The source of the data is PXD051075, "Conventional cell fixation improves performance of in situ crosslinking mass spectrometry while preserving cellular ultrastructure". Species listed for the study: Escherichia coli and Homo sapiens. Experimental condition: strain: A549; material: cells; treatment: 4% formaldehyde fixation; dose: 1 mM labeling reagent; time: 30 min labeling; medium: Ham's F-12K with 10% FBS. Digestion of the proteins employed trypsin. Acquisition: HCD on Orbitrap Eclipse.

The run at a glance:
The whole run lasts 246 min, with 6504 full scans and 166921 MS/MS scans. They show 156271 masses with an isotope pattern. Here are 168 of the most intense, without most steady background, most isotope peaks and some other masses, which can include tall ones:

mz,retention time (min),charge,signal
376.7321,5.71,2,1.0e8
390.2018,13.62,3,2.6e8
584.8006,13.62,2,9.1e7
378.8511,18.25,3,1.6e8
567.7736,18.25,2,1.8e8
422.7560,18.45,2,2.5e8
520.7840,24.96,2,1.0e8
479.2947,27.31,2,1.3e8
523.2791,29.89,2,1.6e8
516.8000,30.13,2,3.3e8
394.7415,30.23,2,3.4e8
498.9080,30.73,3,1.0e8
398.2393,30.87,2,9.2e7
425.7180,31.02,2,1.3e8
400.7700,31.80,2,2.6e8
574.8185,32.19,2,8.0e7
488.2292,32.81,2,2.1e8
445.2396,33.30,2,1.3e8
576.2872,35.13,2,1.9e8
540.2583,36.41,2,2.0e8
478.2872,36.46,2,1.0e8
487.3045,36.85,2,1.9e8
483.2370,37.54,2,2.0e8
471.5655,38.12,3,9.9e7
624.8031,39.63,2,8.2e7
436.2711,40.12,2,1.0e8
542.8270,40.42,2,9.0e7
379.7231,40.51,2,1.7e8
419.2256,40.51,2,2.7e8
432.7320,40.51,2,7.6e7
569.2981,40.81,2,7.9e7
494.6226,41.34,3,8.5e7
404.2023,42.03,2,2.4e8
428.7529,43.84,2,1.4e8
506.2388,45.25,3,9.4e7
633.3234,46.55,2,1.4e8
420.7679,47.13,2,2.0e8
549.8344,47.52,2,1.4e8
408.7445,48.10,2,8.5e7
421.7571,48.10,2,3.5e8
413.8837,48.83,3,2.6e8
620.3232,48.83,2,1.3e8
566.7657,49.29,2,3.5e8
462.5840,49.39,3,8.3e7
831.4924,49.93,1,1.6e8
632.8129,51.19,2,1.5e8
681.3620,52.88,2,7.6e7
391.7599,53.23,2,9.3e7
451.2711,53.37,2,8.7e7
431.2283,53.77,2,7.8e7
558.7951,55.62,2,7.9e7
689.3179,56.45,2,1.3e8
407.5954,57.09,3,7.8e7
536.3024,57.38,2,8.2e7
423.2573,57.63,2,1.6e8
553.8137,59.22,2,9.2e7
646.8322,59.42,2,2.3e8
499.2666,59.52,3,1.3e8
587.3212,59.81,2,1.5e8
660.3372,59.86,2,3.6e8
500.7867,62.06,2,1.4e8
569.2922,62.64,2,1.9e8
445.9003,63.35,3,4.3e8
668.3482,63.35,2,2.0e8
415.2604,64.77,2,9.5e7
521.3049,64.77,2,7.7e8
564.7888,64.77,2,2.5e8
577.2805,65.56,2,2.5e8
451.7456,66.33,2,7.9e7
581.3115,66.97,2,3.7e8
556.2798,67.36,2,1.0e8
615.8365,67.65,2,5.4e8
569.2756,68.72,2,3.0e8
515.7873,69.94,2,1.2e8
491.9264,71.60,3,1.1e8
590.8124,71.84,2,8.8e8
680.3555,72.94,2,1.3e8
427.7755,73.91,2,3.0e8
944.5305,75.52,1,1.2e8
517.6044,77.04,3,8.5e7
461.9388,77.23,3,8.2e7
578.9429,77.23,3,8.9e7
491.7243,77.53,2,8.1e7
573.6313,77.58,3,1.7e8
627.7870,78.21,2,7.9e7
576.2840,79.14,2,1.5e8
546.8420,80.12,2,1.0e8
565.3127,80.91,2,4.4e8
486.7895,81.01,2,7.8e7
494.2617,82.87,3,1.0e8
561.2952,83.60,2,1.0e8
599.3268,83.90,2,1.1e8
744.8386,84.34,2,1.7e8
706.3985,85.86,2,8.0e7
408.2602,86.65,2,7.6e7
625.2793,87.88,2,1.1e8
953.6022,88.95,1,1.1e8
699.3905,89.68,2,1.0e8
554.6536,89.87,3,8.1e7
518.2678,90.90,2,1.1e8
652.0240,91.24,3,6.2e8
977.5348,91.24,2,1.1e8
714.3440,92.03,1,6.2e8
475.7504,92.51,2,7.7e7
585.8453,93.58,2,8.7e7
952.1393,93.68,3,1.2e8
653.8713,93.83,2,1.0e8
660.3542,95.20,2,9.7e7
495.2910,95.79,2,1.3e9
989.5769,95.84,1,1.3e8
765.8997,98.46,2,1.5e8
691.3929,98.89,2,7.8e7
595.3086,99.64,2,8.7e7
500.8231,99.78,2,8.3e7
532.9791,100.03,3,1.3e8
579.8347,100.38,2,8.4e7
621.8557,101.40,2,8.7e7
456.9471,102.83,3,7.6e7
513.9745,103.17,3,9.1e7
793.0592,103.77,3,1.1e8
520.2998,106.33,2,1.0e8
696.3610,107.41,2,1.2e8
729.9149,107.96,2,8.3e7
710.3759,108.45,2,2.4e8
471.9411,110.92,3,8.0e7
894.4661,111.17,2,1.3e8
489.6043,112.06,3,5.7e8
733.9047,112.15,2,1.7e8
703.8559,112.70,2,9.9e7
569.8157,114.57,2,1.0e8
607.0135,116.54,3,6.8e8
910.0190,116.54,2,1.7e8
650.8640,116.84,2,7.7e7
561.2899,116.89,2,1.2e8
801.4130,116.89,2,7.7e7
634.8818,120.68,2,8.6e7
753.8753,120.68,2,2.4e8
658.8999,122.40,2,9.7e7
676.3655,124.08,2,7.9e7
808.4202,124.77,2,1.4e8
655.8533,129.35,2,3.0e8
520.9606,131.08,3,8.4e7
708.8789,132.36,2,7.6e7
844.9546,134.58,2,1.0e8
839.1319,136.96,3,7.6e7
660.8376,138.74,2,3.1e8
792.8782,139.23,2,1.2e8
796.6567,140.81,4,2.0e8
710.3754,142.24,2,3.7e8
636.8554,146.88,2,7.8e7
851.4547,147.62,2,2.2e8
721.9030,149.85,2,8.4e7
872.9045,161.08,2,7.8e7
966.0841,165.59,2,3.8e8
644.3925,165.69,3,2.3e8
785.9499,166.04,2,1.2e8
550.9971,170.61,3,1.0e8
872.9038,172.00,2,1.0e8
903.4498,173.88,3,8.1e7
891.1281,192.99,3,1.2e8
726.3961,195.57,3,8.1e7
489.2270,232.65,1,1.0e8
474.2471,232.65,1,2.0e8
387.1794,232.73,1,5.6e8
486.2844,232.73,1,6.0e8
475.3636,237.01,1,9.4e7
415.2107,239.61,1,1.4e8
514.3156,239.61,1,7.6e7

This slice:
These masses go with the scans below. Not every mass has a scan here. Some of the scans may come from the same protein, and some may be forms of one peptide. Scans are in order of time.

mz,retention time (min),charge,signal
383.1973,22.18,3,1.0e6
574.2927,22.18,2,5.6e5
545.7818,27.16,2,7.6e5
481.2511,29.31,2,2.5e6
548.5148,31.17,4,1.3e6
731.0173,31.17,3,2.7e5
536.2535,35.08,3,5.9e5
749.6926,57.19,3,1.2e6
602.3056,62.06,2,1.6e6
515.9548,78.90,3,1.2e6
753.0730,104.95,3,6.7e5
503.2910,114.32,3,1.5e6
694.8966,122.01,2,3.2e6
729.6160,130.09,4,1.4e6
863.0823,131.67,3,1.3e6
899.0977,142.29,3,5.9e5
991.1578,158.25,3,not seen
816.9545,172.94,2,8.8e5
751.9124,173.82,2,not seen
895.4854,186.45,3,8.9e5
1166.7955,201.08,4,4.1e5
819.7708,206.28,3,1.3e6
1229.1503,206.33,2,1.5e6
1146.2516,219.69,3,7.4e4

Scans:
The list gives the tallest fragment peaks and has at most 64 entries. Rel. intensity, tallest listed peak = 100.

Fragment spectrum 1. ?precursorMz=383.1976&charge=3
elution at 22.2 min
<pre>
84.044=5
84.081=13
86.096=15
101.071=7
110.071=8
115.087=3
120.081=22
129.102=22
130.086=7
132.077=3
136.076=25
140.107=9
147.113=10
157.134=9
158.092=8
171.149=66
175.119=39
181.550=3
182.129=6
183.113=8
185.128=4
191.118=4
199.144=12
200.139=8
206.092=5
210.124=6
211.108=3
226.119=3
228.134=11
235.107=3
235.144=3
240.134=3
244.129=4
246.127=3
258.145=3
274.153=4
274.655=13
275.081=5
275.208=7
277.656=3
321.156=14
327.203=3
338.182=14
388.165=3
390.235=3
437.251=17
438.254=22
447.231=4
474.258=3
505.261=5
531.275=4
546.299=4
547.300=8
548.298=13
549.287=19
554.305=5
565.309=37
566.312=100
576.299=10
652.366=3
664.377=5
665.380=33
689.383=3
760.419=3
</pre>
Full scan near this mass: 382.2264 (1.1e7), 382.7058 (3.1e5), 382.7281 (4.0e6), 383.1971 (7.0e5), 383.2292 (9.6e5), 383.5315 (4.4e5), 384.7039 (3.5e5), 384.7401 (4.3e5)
What each peak is: 84.081 immonium K-NH3, 86.096 immonium L/I, 129.102 y1-H2O, 130.086 y1-NH3, 147.113 y1, 244.129 y4-H2O^2, 275.081 b2, 275.208 y2, 388.165 b3, 390.235 y3, 437.251 y8^2, 505.261 y4, 576.299 y5, 689.383 y6, 760.419 y7
Candidates, best first:
- NC[+57.0215]LALADDKK (highly likely, 90%)

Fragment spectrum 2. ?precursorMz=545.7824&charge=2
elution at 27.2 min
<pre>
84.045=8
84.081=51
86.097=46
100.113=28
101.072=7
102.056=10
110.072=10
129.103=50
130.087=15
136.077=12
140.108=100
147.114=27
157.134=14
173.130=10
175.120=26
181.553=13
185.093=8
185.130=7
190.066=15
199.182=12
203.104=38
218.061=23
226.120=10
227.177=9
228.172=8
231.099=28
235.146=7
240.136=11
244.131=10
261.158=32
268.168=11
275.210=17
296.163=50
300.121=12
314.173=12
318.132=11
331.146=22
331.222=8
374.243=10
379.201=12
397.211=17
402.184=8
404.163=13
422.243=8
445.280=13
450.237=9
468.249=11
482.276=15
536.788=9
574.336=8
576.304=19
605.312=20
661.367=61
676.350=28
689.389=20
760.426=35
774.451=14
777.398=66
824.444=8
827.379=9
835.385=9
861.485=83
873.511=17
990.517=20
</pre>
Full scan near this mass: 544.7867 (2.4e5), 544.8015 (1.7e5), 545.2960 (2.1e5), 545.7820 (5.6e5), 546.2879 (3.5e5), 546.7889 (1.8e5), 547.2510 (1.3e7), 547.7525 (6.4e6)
Against scan 1, this peptide measures about 57.02 Da lighter. Recurring here: that scan's y1, y2, y5, y6 and y7. Moved by the same mass: scan 1's b2 to 218.061, b3 to 331.146.
What each peak is: 84.081 immonium K-NH3, 86.097 immonium L/I, 129.103 y1-H2O, 130.087 y1-NH3, 147.114 y1, 190.066 a2, 218.061 b2, 275.210 y2, 331.146 b3, 402.184 b4, 576.304 y5, 689.389 y6, 760.426 y7, 873.511 y8
Candidates, best first:
- NCLALADDKK (almost certain, 99%)

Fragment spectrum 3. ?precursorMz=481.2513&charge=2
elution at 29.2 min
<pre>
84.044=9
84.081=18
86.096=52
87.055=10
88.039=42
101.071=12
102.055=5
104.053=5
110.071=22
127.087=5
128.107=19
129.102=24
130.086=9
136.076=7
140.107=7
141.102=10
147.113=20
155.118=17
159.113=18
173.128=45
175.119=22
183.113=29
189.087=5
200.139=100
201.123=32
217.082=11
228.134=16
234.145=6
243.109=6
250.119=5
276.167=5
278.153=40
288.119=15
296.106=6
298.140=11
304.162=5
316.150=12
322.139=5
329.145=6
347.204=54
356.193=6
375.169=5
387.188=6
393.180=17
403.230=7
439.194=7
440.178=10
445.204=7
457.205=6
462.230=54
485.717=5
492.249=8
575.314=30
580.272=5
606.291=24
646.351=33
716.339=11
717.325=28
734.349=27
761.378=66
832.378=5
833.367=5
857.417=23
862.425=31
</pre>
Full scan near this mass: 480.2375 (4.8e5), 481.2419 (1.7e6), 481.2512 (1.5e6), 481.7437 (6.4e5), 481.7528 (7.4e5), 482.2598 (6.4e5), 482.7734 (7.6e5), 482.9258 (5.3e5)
What each peak is: 84.044 immonium E-H2O, 84.081 immonium K-NH3, 102.055 immonium E, 129.102 y1-H2O, 130.086 y1-NH3, 136.076 immonium Y, 147.113 y1, 173.128 a2, 183.113 b2-H2O, 201.123 b2, 387.188 b4, 575.314 y5, 761.378 y7
Candidates, best first:
- TVEGYPAPK (about even, 50%)
- TDAVDSVVR (less likely, 5%)
More than one sequence is compatible with the scan.
Looks chimeric with: NLQNVDMK/2 at m/z 481.24, with 228.134 b2, 278.153 y2, 356.193 b3, 393.180 y3, 492.249 y4, 606.291 y5, 734.349 y6

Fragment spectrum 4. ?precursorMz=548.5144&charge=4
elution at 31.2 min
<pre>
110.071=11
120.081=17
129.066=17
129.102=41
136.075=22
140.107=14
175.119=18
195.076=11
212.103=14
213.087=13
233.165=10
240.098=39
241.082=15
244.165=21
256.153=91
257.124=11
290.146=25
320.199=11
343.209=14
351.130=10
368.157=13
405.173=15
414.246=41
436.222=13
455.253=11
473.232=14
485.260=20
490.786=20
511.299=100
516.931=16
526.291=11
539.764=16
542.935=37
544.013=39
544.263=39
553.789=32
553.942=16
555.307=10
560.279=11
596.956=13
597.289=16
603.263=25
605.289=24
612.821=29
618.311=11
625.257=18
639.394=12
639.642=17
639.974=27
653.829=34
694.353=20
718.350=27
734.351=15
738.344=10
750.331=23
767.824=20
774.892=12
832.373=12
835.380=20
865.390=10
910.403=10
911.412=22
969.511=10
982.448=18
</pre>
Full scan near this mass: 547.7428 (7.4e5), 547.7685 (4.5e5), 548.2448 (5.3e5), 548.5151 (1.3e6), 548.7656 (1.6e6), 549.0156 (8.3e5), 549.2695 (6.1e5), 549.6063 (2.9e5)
What each peak is: 110.071 immonium H, 175.119 y1, 240.098 b2-NH3, 256.153 y5^2, 257.124 b2, 320.199 y6^2, 343.209 y3, 368.157 b3-NH3, 414.246 y4, 436.222 y13^3, 485.260 y10^2, 511.299 y5, 516.931 y15^3, 544.013 parent-H2O^4, 544.263 parent-NH3^4, 553.789 y11^2, 603.263 b10-NH3^2, 618.311 y12^2, 625.257 b5-H2O, 639.394 y6, 653.829 y13^2, 718.350 y14^2, 738.344 b6-H2O, 767.824 b14-H2O^2, 774.892 y15^2, 969.511 y10
Candidates, best first:
- QQQEELEAEHGTGDKPAAPR (almost certain, 99%)

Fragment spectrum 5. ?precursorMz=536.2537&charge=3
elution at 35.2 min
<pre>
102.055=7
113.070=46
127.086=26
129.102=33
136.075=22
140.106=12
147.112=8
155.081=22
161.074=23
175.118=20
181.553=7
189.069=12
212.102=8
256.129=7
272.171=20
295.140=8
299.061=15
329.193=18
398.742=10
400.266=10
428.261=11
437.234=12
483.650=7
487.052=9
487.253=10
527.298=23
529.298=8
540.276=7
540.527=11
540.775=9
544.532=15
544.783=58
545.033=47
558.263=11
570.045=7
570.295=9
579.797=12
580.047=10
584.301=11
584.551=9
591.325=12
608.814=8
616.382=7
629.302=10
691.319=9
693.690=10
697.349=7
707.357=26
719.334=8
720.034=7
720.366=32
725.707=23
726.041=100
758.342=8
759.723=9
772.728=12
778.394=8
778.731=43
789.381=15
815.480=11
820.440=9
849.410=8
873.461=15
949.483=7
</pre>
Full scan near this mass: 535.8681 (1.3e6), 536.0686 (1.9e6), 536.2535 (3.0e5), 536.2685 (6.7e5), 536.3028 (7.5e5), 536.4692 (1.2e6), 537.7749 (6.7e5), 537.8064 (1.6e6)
What each peak is: 102.055 immonium E, 136.075 immonium Y, 175.118 y1, 272.171 y2, 329.193 y3, 428.261 y4, 558.263 b6, 591.325 y5, 629.302 b7, 720.366 y6, 758.342 b8, 849.410 y7
Candidates, best first:
- GRGTGEAEEEYVGPR (almost certain, 99%)
Looks chimeric with: SKAELMEISEDKTK/3 at m/z 536.94, with 147.112 y1, 529.298 b5, 707.357 y6, 789.381 b7, 820.440 y7, 949.483 y8

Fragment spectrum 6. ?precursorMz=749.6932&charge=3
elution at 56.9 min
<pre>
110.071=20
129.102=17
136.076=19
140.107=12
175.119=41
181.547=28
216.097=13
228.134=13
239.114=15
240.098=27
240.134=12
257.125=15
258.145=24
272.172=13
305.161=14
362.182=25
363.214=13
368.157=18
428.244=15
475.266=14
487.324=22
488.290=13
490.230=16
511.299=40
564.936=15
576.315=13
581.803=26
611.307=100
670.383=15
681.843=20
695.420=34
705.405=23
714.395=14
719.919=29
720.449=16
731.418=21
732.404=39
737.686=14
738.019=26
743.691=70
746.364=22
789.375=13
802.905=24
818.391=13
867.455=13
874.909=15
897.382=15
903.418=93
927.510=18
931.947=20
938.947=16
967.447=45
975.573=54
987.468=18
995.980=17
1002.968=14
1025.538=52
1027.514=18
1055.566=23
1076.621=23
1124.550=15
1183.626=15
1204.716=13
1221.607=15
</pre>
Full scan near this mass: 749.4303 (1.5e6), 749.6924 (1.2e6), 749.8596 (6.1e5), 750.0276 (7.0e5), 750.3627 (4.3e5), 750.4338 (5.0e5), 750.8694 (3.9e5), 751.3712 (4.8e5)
Against scan 4, this peptide measures about 56.03 Da heavier. Shared peaks include that scan's b2, y1 and y5. Moved by the same mass, divided by the ion's charge: scan 4's y6 to 695.420, y10 to 1025.538, y11^2 to 581.803, y13^2 to 681.843, y14^2 to 746.364.
What each peak is: 110.071 immonium H, 175.119 y1, 216.097 int. GTG, 239.114 b2-H2O, 240.098 b2-NH3, 240.134 int. PAA, 257.125 b2, 272.172 y2, 368.157 b3-NH3, 511.299 y5, 581.803 y11^2, 681.843 y13^2, 695.420 y6, 743.691 parent-H2O^3, 746.364 y14^2, 802.905 y15^2, 931.947 y17^2, 987.468 y18-NH3^2, 995.980 y18^2, 1025.538 y10
Candidates, best first:
- QQQEELEAEHGTGDK[+56.0262]PAAPR (highly likely, 90%)

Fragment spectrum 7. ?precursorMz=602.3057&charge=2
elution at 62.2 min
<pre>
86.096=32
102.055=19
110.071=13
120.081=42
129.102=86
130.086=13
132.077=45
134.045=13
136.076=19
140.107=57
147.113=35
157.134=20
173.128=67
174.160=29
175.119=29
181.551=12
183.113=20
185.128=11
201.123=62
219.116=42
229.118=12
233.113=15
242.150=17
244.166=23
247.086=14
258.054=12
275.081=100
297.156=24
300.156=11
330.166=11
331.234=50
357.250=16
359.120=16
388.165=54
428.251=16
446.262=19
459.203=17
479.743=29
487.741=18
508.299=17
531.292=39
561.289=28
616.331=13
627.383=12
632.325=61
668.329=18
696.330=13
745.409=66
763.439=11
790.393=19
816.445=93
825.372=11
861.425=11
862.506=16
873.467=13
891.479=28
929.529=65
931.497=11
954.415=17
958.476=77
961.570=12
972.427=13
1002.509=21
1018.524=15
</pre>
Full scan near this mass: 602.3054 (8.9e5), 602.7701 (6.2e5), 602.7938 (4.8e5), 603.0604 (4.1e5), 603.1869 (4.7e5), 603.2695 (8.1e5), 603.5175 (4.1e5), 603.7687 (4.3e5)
Compared with scan 1, this peptide measures about 56.03 Da heavier. Shared peaks include scan 1's b2, b3 and y1. Moved by the same mass: scan 1's y2 to 331.234, y3 to 446.262, y4 to 561.289, y5 to 632.325, y6 to 745.409.
What each peak is: 86.096 immonium L/I, 129.102 y1-H2O, 130.086 y1-NH3, 147.113 y1, 247.086 a2, 258.054 b2-NH3, 275.081 b2, 300.156 int. LAD, 331.234 y2, 388.165 b3, 428.251 y3-H2O, 446.262 y3, 459.203 b4, 561.289 y4, 632.325 y5, 745.409 y6, 816.445 y7, 929.529 y8
Candidates, best first:
- NC[+57.0215]LALADDK[+56.0262]K (highly likely, 90%)

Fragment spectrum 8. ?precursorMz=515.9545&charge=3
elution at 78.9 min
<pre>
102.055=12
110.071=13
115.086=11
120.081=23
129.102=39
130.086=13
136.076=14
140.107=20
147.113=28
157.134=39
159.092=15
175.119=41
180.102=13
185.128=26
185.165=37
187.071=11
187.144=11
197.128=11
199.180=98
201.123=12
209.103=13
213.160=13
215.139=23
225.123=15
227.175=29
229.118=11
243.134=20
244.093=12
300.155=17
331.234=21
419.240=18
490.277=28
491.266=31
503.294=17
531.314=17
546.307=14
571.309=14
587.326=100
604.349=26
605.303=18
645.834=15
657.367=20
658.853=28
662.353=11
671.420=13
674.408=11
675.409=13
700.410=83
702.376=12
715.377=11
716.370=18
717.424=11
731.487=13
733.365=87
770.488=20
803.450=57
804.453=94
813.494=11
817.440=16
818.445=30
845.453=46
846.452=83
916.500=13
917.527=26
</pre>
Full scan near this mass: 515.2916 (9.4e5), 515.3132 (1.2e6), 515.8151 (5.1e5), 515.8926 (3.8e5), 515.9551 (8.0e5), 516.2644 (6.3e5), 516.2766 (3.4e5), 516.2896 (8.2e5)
What each peak is: 110.071 immonium H, 175.119 y1, 209.103 b2, 300.155 int. LAD, 419.240 b4, 490.277 b5, 587.326 y6, 605.303 b6, 700.410 y7, 733.365 b7, 813.494 y8, 846.452 b8
Candidates, best first:
- HAPLADQILAGNAVR (almost certain, 99%)

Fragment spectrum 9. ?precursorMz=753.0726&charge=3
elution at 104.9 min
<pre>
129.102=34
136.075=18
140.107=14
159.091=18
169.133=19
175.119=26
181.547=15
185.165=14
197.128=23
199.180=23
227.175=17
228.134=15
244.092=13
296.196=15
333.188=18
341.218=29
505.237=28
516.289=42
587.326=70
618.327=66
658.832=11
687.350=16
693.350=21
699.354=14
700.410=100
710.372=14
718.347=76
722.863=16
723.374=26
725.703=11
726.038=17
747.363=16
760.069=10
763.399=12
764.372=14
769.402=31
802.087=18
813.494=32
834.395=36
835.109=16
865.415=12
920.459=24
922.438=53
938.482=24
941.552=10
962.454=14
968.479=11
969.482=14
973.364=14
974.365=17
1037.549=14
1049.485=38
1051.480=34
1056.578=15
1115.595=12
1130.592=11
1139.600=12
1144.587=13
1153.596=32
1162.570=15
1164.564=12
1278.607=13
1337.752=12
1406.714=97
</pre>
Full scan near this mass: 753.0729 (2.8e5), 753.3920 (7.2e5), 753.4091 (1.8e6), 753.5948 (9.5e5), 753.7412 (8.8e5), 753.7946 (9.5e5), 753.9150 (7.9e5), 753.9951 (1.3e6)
What each peak is: 129.102 a2, 175.119 y1, 516.289 y5, 587.326 y6, 658.832 b13^2, 700.410 y7, 722.863 b14^2, 813.494 y8, 920.459 b9, 941.552 y9, 1056.578 y10, 1130.592 b11, 1337.752 y13
Candidates, best first:
- GVGGQEK[+56.0262]HAPLADQILAGNAVR (less likely, 35%)

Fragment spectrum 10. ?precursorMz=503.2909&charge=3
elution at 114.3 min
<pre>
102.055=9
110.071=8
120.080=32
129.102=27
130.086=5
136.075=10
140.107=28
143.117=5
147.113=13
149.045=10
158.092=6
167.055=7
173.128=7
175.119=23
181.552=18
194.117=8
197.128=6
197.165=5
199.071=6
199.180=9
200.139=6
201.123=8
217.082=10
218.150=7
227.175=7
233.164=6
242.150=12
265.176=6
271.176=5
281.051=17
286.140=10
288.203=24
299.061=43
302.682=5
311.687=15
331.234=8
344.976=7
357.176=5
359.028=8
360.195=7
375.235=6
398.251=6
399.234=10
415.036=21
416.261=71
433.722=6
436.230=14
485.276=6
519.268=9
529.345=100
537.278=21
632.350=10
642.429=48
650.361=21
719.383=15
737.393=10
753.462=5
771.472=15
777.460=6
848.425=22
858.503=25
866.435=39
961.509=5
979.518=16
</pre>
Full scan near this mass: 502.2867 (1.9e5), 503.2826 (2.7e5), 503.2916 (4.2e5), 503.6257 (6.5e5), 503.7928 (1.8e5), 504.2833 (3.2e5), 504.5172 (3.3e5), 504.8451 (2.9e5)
What each peak is: 102.055 immonium E, 110.071 immonium H, 158.092 y1-NH3, 173.128 int. LS-CO, 175.119 y1, 199.071 int. SE-H2O, 199.180 int. LL-CO, 201.123 int. LS, 217.082 int. SE, 227.175 int. LL, 242.150 int. LQ, 265.176 y4^2, 271.176 a2, 288.203 y2, 360.195 b6-H2O^2, 398.251 y3-H2O, 399.234 y3-NH3, 416.261 y3, 433.722 b7^2, 436.230 b3, 519.268 b4-H2O, 529.345 y4, 537.278 b4, 632.350 b5-H2O, 642.429 y5, 650.361 b5, 719.383 b6-H2O, 737.393 b6, 753.462 y6-H2O, 771.472 y6, 848.425 b7-H2O, 858.503 y7, 866.435 b7, 961.509 b8-H2O, 979.518 b8
Candidates, best first:
- K[+56.0262]NHTLSELLQLR (highly likely, 90%)

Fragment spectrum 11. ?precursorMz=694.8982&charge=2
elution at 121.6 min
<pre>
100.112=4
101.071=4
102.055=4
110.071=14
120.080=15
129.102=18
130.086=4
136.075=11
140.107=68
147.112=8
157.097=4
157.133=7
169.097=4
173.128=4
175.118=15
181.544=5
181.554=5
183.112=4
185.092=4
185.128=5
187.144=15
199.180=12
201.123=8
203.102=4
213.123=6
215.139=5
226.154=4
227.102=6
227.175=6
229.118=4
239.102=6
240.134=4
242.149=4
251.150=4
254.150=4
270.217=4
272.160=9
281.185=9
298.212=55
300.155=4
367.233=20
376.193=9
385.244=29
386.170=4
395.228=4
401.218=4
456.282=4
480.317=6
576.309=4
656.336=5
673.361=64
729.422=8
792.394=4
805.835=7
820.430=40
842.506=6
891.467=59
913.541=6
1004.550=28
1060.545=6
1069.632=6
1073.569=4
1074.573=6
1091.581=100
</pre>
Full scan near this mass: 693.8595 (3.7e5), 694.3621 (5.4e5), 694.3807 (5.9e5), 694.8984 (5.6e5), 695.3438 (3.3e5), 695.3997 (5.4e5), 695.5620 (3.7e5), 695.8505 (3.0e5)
What each peak is: 120.080 immonium F, 157.097 int. PS-CO, 157.133 int. IA-CO, 173.128 int. SI-CO, 175.118 y1, 183.112 int. SI-H2O, 185.092 int. PS, 185.128 int. IA, 201.123 int. SI, 254.150 int. K[+56.0262]S-H2O, 270.217 a2, 272.160 int. K[+56.0262]S, 281.185 b2-NH3, 298.212 b2, 367.233 b3-H2O, 376.193 y4, 385.244 b3, 456.282 int. K[+56.0262]SIA, 480.317 b4-H2O, 576.309 y6, 656.336 y7-NH3, 673.361 y7, 820.430 y8, 891.467 y9, 1004.550 y10, 1073.569 y11-H2O, 1074.573 y11-H2O iso1, 1091.581 y11
Candidates, best first:
- LK[+56.0262]SIAFPSIGSGR (highly likely, 90%)

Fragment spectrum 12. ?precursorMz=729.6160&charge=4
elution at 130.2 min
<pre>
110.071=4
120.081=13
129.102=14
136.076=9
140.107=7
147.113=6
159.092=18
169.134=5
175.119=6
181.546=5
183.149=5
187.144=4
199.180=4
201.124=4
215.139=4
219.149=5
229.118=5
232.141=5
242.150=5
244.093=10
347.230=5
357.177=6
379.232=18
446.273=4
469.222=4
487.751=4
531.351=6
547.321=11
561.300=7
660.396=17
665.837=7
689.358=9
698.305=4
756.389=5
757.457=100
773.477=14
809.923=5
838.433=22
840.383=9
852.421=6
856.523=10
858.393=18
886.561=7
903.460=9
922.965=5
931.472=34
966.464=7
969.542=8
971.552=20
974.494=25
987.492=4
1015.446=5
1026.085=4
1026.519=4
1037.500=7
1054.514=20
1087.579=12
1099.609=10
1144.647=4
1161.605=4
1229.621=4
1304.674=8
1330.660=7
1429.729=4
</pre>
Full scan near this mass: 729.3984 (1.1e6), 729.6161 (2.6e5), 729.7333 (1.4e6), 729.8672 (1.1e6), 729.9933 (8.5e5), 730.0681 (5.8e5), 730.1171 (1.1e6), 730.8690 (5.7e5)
What each peak is: 110.071 immonium H, 120.081 immonium F, 129.102 y1-H2O, 147.113 y1, 159.092 immonium W, 219.149 a2, 244.093 int. GAD, 347.230 y3, 469.222 b8-H2O^2, 531.351 y4, 660.396 y5, 773.477 y6, 809.923 y13^2, 838.433 y14^2, 840.383 b7-H2O, 858.393 b7, 886.561 y7, 922.965 y15-NH3^2, 931.472 y15^2, 1015.446 b17^2, 1026.519 a9, 1054.514 b9, 1144.647 y9, 1304.674 y10
Candidates, best first:
- FVIHC[+57.0215]NSPVWGADKC[+57.0215]EELLEK[+56.0262]TVK (highly likely, 90%)

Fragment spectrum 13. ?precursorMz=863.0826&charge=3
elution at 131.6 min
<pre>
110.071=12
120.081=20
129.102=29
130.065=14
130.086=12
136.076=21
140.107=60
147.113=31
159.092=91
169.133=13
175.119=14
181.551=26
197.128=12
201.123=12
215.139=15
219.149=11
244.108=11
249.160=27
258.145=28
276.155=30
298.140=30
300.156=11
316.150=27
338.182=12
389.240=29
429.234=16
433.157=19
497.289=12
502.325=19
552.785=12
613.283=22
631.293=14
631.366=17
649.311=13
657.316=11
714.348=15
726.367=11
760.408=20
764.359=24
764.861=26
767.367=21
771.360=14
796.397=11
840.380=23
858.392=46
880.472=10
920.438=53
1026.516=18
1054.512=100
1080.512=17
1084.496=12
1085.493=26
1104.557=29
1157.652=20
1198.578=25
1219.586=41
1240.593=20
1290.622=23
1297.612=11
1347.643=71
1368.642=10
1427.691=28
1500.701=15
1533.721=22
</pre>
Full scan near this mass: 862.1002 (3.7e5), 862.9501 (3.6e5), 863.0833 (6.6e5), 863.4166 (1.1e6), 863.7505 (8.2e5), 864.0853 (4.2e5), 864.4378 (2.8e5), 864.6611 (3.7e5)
Compared with scan 12, this peptide measures about 328.21 Da lighter. Shared peaks include scan 12's b7, b9 and y1. Shifted by that mass, divided by the ion's charge: that scan's y15^2 to 767.367 (y12^2 here).
What each peak is: 110.071 immonium H, 120.081 immonium F, 129.102 y1-H2O, 130.086 y1-NH3, 147.113 y1, 159.092 immonium W, 169.133 int. PV-CO, 197.128 int. PV, 219.149 a2, 244.108 int. WG, 258.145 y2-H2O, 276.155 y2, 300.156 int. DK[+56.0262], 389.240 y3, 497.289 b4, 502.325 y4, 552.785 y8^2, 631.366 y5, 649.311 b11^2, 657.316 b5, 760.408 y6, 767.367 y12^2, 771.360 b6, 840.380 b7-H2O, 858.392 b7, 920.438 y7, 1026.516 a9, 1054.512 b9, 1104.557 y8, 1219.586 y9, 1240.593 b10, 1290.622 y10, 1297.612 b11, 1347.643 y11, 1368.642 b12, 1533.721 y12
Candidates, best first:
- FVIHC[+57.0215]NSPVWGADK[+56.0262]C[+57.0215]EELLEK (highly likely, 90%)

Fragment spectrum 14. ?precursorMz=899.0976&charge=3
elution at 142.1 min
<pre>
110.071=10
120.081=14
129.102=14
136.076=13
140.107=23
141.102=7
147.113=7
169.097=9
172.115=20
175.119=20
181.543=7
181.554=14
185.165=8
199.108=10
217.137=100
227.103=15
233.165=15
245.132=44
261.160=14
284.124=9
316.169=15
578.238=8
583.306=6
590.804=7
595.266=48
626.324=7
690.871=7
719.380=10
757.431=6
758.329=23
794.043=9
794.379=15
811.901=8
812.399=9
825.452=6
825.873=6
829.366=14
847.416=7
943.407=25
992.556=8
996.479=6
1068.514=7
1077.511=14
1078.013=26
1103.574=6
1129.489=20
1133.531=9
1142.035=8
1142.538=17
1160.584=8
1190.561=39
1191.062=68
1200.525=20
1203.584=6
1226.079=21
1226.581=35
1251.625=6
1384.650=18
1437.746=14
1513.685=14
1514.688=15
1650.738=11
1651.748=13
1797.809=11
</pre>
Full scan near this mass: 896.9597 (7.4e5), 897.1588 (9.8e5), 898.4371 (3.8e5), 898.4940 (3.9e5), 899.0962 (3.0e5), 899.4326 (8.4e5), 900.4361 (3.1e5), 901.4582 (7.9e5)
What each peak is: 110.071 immonium H, 120.081 immonium F, 136.076 immonium Y, 141.102 int. AP-CO, 169.097 int. AP, 175.119 y1, 199.108 int. PE-CO, 217.137 a2, 227.103 int. PE, 245.132 b2, 284.124 int. PEG, 316.169 b3, 578.238 y4-NH3, 583.306 int. PEGSLV, 595.266 y4, 758.329 y5, 794.043 y19^3, 794.379 y19^3 iso1, 825.873 y12^2, 829.366 y6, 943.407 y7, 996.479 y15-H2O^2, 1068.514 y17-H2O^2, 1077.511 y17^2, 1078.013 y17^2 iso1, 1129.489 y8, 1133.531 y18-NH3^2, 1142.035 y18^2, 1142.538 y18^2 iso1, 1190.561 y19^2, 1191.062 y19^2 iso1, 1200.525 y9, 1226.079 y20^2, 1226.581 y20^2 iso1, 1384.650 y10, 1513.685 y11, 1514.688 y11 iso1, 1650.738 y12, 1651.748 y12 iso1, 1797.809 y13
Candidates, best first:
- MIAPEGSLVFHEK[+56.0262]AWNAYPYC[+57.0215]R (highly likely, 90%)

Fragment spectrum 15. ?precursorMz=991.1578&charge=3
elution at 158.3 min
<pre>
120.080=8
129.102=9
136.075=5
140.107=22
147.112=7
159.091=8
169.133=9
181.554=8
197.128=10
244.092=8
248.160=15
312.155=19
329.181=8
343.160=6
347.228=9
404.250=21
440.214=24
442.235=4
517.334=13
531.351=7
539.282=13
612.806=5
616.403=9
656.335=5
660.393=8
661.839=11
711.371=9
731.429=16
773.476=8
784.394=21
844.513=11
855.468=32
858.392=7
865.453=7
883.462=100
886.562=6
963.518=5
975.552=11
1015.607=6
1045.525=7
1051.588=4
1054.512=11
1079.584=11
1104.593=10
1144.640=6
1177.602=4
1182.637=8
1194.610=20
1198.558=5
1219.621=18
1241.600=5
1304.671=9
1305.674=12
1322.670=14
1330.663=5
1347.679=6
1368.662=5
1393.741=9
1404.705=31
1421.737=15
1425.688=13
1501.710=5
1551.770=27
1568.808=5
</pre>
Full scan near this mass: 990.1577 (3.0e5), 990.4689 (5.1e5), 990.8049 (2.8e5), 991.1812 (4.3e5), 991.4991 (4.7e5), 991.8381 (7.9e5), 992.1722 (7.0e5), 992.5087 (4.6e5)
What each peak is: 120.080 immonium F, 129.102 y1-H2O, 147.112 y1, 159.091 immonium W, 347.228 y3, 531.351 y4, 660.393 y5, 773.476 y6, 858.392 b7, 886.562 y7, 1015.607 y8, 1054.512 b9, 1144.640 y9, 1304.671 y10, 1305.674 y10 iso1, 1368.662 b12
Candidates, best first:
- FVIHC[+57.0215]NSPVWGADK[+56.0262]C[+57.0215]EELLEK[+56.0262]TVK (about even, 40%)

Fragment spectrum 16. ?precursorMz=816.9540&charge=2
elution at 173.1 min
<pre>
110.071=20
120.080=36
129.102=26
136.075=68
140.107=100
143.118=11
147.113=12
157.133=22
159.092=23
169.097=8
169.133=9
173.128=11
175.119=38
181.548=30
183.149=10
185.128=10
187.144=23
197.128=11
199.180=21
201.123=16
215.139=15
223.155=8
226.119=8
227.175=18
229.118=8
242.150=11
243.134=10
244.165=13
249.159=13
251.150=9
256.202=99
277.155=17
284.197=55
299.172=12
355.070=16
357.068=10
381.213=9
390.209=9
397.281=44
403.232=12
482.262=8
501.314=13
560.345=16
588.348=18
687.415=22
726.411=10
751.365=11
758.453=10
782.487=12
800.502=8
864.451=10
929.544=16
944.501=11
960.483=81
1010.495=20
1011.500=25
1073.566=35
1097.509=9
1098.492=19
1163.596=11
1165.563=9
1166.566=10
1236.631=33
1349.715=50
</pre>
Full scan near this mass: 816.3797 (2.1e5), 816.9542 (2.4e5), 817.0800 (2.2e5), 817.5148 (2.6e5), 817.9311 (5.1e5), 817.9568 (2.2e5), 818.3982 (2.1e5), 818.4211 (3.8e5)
What each peak is: 120.080 immonium F, 129.102 y1-H2O, 136.075 immonium Y, 147.113 y1, 157.133 a1, 201.123 y2-NH3, 249.159 int. LY-CO, 256.202 a2, 277.155 int. LY, 284.197 b2, 381.213 y3, 397.281 b3, 482.262 y4, 560.345 b4, 960.483 y8, 1073.566 y9, 1236.631 y10, 1349.715 y11
Candidates, best first:
- K[+56.0262]VLYLPSFFTYAK (highly likely, 90%)

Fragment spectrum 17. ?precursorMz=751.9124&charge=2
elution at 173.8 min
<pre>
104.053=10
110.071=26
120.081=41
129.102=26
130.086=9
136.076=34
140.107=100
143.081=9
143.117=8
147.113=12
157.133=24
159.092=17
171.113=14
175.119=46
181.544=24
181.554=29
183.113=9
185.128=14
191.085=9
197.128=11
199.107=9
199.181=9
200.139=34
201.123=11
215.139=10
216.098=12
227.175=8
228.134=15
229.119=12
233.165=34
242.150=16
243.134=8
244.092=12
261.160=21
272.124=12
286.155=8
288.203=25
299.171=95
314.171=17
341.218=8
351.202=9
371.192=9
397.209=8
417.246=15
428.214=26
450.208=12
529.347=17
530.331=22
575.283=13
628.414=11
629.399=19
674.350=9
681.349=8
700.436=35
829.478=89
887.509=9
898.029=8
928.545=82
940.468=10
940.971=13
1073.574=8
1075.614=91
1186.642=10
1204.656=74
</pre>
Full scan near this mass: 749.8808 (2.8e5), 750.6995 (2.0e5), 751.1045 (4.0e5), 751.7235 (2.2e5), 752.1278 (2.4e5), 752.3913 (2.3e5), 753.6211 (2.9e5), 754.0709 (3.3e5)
What each peak is: 120.081 immonium F, 143.117 int. AV-CO, 171.113 int. AV, 175.119 y1, 201.123 int. VE-CO, 215.139 int. LE-CO, 229.119 int. VE, 242.150 int. GK[+56.0262], 243.134 int. LE, 288.203 y2, 299.171 b3, 314.171 int. K[+56.0262]E, 371.192 int. GK[+56.0262]E, 417.246 y3, 428.214 b4, 530.331 y4, 575.283 b5, 629.399 y5, 674.350 b6, 700.436 y6, 829.478 y7, 928.545 y8, 1075.614 y9, 1186.642 y10-H2O, 1204.656 y10
Candidates, best first:
- GGK[+56.0262]EFVEAVLELR (highly likely, 90%)

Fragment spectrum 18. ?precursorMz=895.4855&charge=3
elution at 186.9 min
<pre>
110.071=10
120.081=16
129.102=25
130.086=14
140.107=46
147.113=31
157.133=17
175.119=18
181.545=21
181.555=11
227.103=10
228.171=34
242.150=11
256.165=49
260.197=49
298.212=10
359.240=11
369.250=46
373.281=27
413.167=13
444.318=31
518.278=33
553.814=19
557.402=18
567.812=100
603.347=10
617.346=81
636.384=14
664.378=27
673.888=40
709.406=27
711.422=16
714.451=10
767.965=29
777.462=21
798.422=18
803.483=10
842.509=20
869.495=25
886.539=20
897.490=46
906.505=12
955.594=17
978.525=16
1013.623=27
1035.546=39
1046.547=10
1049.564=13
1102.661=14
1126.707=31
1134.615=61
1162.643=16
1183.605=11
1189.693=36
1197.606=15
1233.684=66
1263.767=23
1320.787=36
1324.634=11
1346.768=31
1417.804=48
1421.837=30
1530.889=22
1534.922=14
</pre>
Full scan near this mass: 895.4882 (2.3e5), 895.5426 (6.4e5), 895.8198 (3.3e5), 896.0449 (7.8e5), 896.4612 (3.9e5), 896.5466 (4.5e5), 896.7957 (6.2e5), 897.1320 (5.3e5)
What each peak is: 120.081 immonium F, 175.119 y1, 359.240 y3, 714.451 y6, 798.422 b7, 842.509 y7, 869.495 a8, 897.490 b8, 955.594 y8, 1102.661 y9, 1189.693 y10
Candidates, best first:
- ARQNLSQVPEADSVSFLQELLALR (highly likely, 90%)

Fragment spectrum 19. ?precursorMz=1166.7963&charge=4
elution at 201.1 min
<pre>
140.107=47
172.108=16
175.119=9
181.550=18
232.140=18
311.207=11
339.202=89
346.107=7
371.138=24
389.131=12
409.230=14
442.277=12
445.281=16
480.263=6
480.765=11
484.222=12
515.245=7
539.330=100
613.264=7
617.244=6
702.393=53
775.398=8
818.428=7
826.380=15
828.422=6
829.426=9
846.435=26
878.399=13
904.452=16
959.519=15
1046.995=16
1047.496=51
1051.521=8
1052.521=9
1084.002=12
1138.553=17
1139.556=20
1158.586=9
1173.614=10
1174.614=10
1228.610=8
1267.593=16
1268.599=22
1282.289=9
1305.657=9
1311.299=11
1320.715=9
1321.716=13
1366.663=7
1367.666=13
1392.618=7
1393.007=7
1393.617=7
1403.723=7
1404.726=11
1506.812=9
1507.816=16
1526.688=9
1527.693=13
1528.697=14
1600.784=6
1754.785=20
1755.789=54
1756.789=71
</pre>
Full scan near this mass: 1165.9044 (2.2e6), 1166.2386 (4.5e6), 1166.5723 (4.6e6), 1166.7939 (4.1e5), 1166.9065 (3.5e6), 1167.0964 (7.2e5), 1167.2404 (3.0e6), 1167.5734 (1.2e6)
What each peak is: 175.119 y1, 346.107 b3, 409.230 y3, 1228.610 y31^3, 1600.784 y13
Candidates, best first:
- [+42.0106]-MDGSGPFSC[+57.0215]PIC[+57.0215]LEPLREPVTLPC[+57.0215]GHNFC[+57.0215]LAC[+57.0215]LGALWPHR (about even, 60%)

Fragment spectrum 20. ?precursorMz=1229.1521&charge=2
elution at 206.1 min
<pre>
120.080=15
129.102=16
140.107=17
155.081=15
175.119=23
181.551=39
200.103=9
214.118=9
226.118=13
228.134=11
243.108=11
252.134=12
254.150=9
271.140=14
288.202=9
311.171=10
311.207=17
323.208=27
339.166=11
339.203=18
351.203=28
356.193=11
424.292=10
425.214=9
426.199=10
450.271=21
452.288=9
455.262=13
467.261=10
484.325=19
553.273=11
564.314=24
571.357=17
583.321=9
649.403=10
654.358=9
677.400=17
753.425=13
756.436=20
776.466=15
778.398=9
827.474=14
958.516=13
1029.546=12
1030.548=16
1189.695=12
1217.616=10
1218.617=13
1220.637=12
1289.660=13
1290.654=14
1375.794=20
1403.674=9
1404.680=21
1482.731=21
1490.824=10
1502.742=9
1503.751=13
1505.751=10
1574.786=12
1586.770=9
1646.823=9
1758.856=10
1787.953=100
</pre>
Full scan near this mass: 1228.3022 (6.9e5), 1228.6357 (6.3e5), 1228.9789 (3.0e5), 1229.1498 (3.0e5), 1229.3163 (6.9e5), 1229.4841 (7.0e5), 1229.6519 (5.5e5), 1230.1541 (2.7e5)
What each peak is: 120.080 immonium F, 175.119 y1, 243.108 b2, 288.202 y2, 339.166 b3-NH3, 356.193 b3, 425.214 b4-H2O, 426.199 b4-NH3, 553.273 b5-H2O, 1189.695 y10, 1220.637 parent-NH3^2, 1375.794 y12, 1490.824 y13, 1787.953 y16
Candidates, best first:
- QNLSQVPEADSVSFLQELLALR (highly likely, 90%)
Looks chimeric with: AQAALQAVNSVQSGNLALAASAAAVDAGMAMAGQSPVLR/3 at m/z 1227.63, with 200.103 b2, 271.140 b3, 455.262 b5, 484.325 y4, 571.357 y5, 583.321 b6, 654.358 b7, 753.425 b8, 756.436 y7, 827.474 y8, 958.516 y9, 1029.546 y10, 1217.616 y12, 1403.674 y14, 1502.742 y15

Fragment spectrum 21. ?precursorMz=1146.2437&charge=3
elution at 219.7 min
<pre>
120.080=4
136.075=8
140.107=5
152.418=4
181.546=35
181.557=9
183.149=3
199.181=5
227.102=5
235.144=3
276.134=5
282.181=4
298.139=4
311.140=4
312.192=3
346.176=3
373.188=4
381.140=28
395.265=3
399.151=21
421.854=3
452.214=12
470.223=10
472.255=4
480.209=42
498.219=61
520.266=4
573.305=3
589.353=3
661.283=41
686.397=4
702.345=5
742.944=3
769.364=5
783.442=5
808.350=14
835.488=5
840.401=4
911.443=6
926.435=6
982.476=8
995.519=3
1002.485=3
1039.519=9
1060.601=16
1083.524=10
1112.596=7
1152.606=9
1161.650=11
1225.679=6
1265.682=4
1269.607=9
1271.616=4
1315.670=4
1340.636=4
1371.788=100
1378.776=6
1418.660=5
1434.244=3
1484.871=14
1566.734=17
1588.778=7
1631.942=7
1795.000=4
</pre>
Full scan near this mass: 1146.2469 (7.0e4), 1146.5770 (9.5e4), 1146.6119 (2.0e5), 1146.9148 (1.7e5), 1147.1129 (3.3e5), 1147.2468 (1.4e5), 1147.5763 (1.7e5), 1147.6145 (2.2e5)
What each peak is: 136.075 immonium Y, 199.181 a2, 395.265 b4, 769.364 y6, 840.401 y7, 911.443 y8, 982.476 y9, 1083.524 y10, 1152.606 b10, 1265.682 b11, 1269.607 y11, 1271.616 y22^2, 1340.636 y12, 1378.776 b12, 1566.734 y14
Candidates, best first:
- IIPALSNWEQILYVTEPEAWTAAAMYQATR (highly likely, 90%)

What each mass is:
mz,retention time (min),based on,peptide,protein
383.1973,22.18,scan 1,NC[+57.0215]LALADDKK,MACROH2A1
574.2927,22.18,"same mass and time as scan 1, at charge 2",NC[+57.0215]LALADDKK,MACROH2A1
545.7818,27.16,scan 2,NCLALADDKK,MACROH2A1
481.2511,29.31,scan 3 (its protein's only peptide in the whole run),TVEGYPAPK (uncertain),"cmoB, if the peptide is right (rests on one peptide)"
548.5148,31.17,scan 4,QQQEELEAEHGTGDKPAAPR,BYSL
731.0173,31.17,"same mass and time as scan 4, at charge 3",QQQEELEAEHGTGDKPAAPR,BYSL
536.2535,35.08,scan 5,GRGTGEAEEEYVGPR,BYSL
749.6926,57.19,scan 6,QQQEELEAEHGTGDK[+56.0262]PAAPR,BYSL
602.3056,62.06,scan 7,NC[+57.0215]LALADDK[+56.0262]K,MACROH2A1
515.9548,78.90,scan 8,HAPLADQILAGNAVR,BYSL
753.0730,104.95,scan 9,GVGGQEK[+56.0262]HAPLADQILAGNAVR (only a guess),"BYSL, if the peptide is right"
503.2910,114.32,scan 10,K[+56.0262]NHTLSELLQLR,TRIM47
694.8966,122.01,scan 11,LK[+56.0262]SIAFPSIGSGR,MACROH2A1
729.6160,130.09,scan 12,FVIHC[+57.0215]NSPVWGADKC[+57.0215]EELLEK[+56.0262]TVK,MACROH2A1
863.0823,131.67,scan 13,FVIHC[+57.0215]NSPVWGADK[+56.0262]C[+57.0215]EELLEK,MACROH2A1
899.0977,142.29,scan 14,MIAPEGSLVFHEK[+56.0262]AWNAYPYC[+57.0215]R,PITPNB
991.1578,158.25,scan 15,FVIHC[+57.0215]NSPVWGADK[+56.0262]C[+57.0215]EELLEK[+56.0262]TVK (only a guess),"MACROH2A1, if the peptide is right"
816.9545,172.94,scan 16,K[+56.0262]VLYLPSFFTYAK,MTCH1
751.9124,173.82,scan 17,GGK[+56.0262]EFVEAVLELR,MACROH2A1
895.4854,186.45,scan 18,ARQNLSQVPEADSVSFLQELLALR,TRIM47
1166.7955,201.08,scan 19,[+42.0106]-MDGSGPFSC[+57.0215]PIC[+57.0215]LEPLREPVTLPC[+57.0215]GHNFC[+57.0215]LAC[+57.0215]LGALWPHR (uncertain),"TRIM47, if the peptide is right"
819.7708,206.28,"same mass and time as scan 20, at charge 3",QNLSQVPEADSVSFLQELLALR,TRIM47
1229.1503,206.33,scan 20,QNLSQVPEADSVSFLQELLALR,TRIM47
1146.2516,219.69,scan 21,IIPALSNWEQILYVTEPEAWTAAAMYQATR,BYSL

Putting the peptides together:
- Scans 1, 2, 7, 11, 12, 13 and 17: 5 peptides of Core histone macro-H2A.1 (MACROH2A1, O75367). These scans cover residues 234-246 and 269-315 of its 369 residues. Scan 15 may belong here too.
- Scans 4, 5, 6, 8 and 21: 4 peptides of Bystin (BYSL, Q13895). These scans cover residues 16-30, 39-53, 64-83 and 206-235 of its 437 residues. Scan 9 may belong here too.
- Scans 10, 18 and 20: 3 peptides of E3 ubiquitin-protein ligase TRIM47 (TRIM47, Q96LD4). These scans cover residues 69-80 and 317-340 of its 638 residues. Scan 19 may belong here too.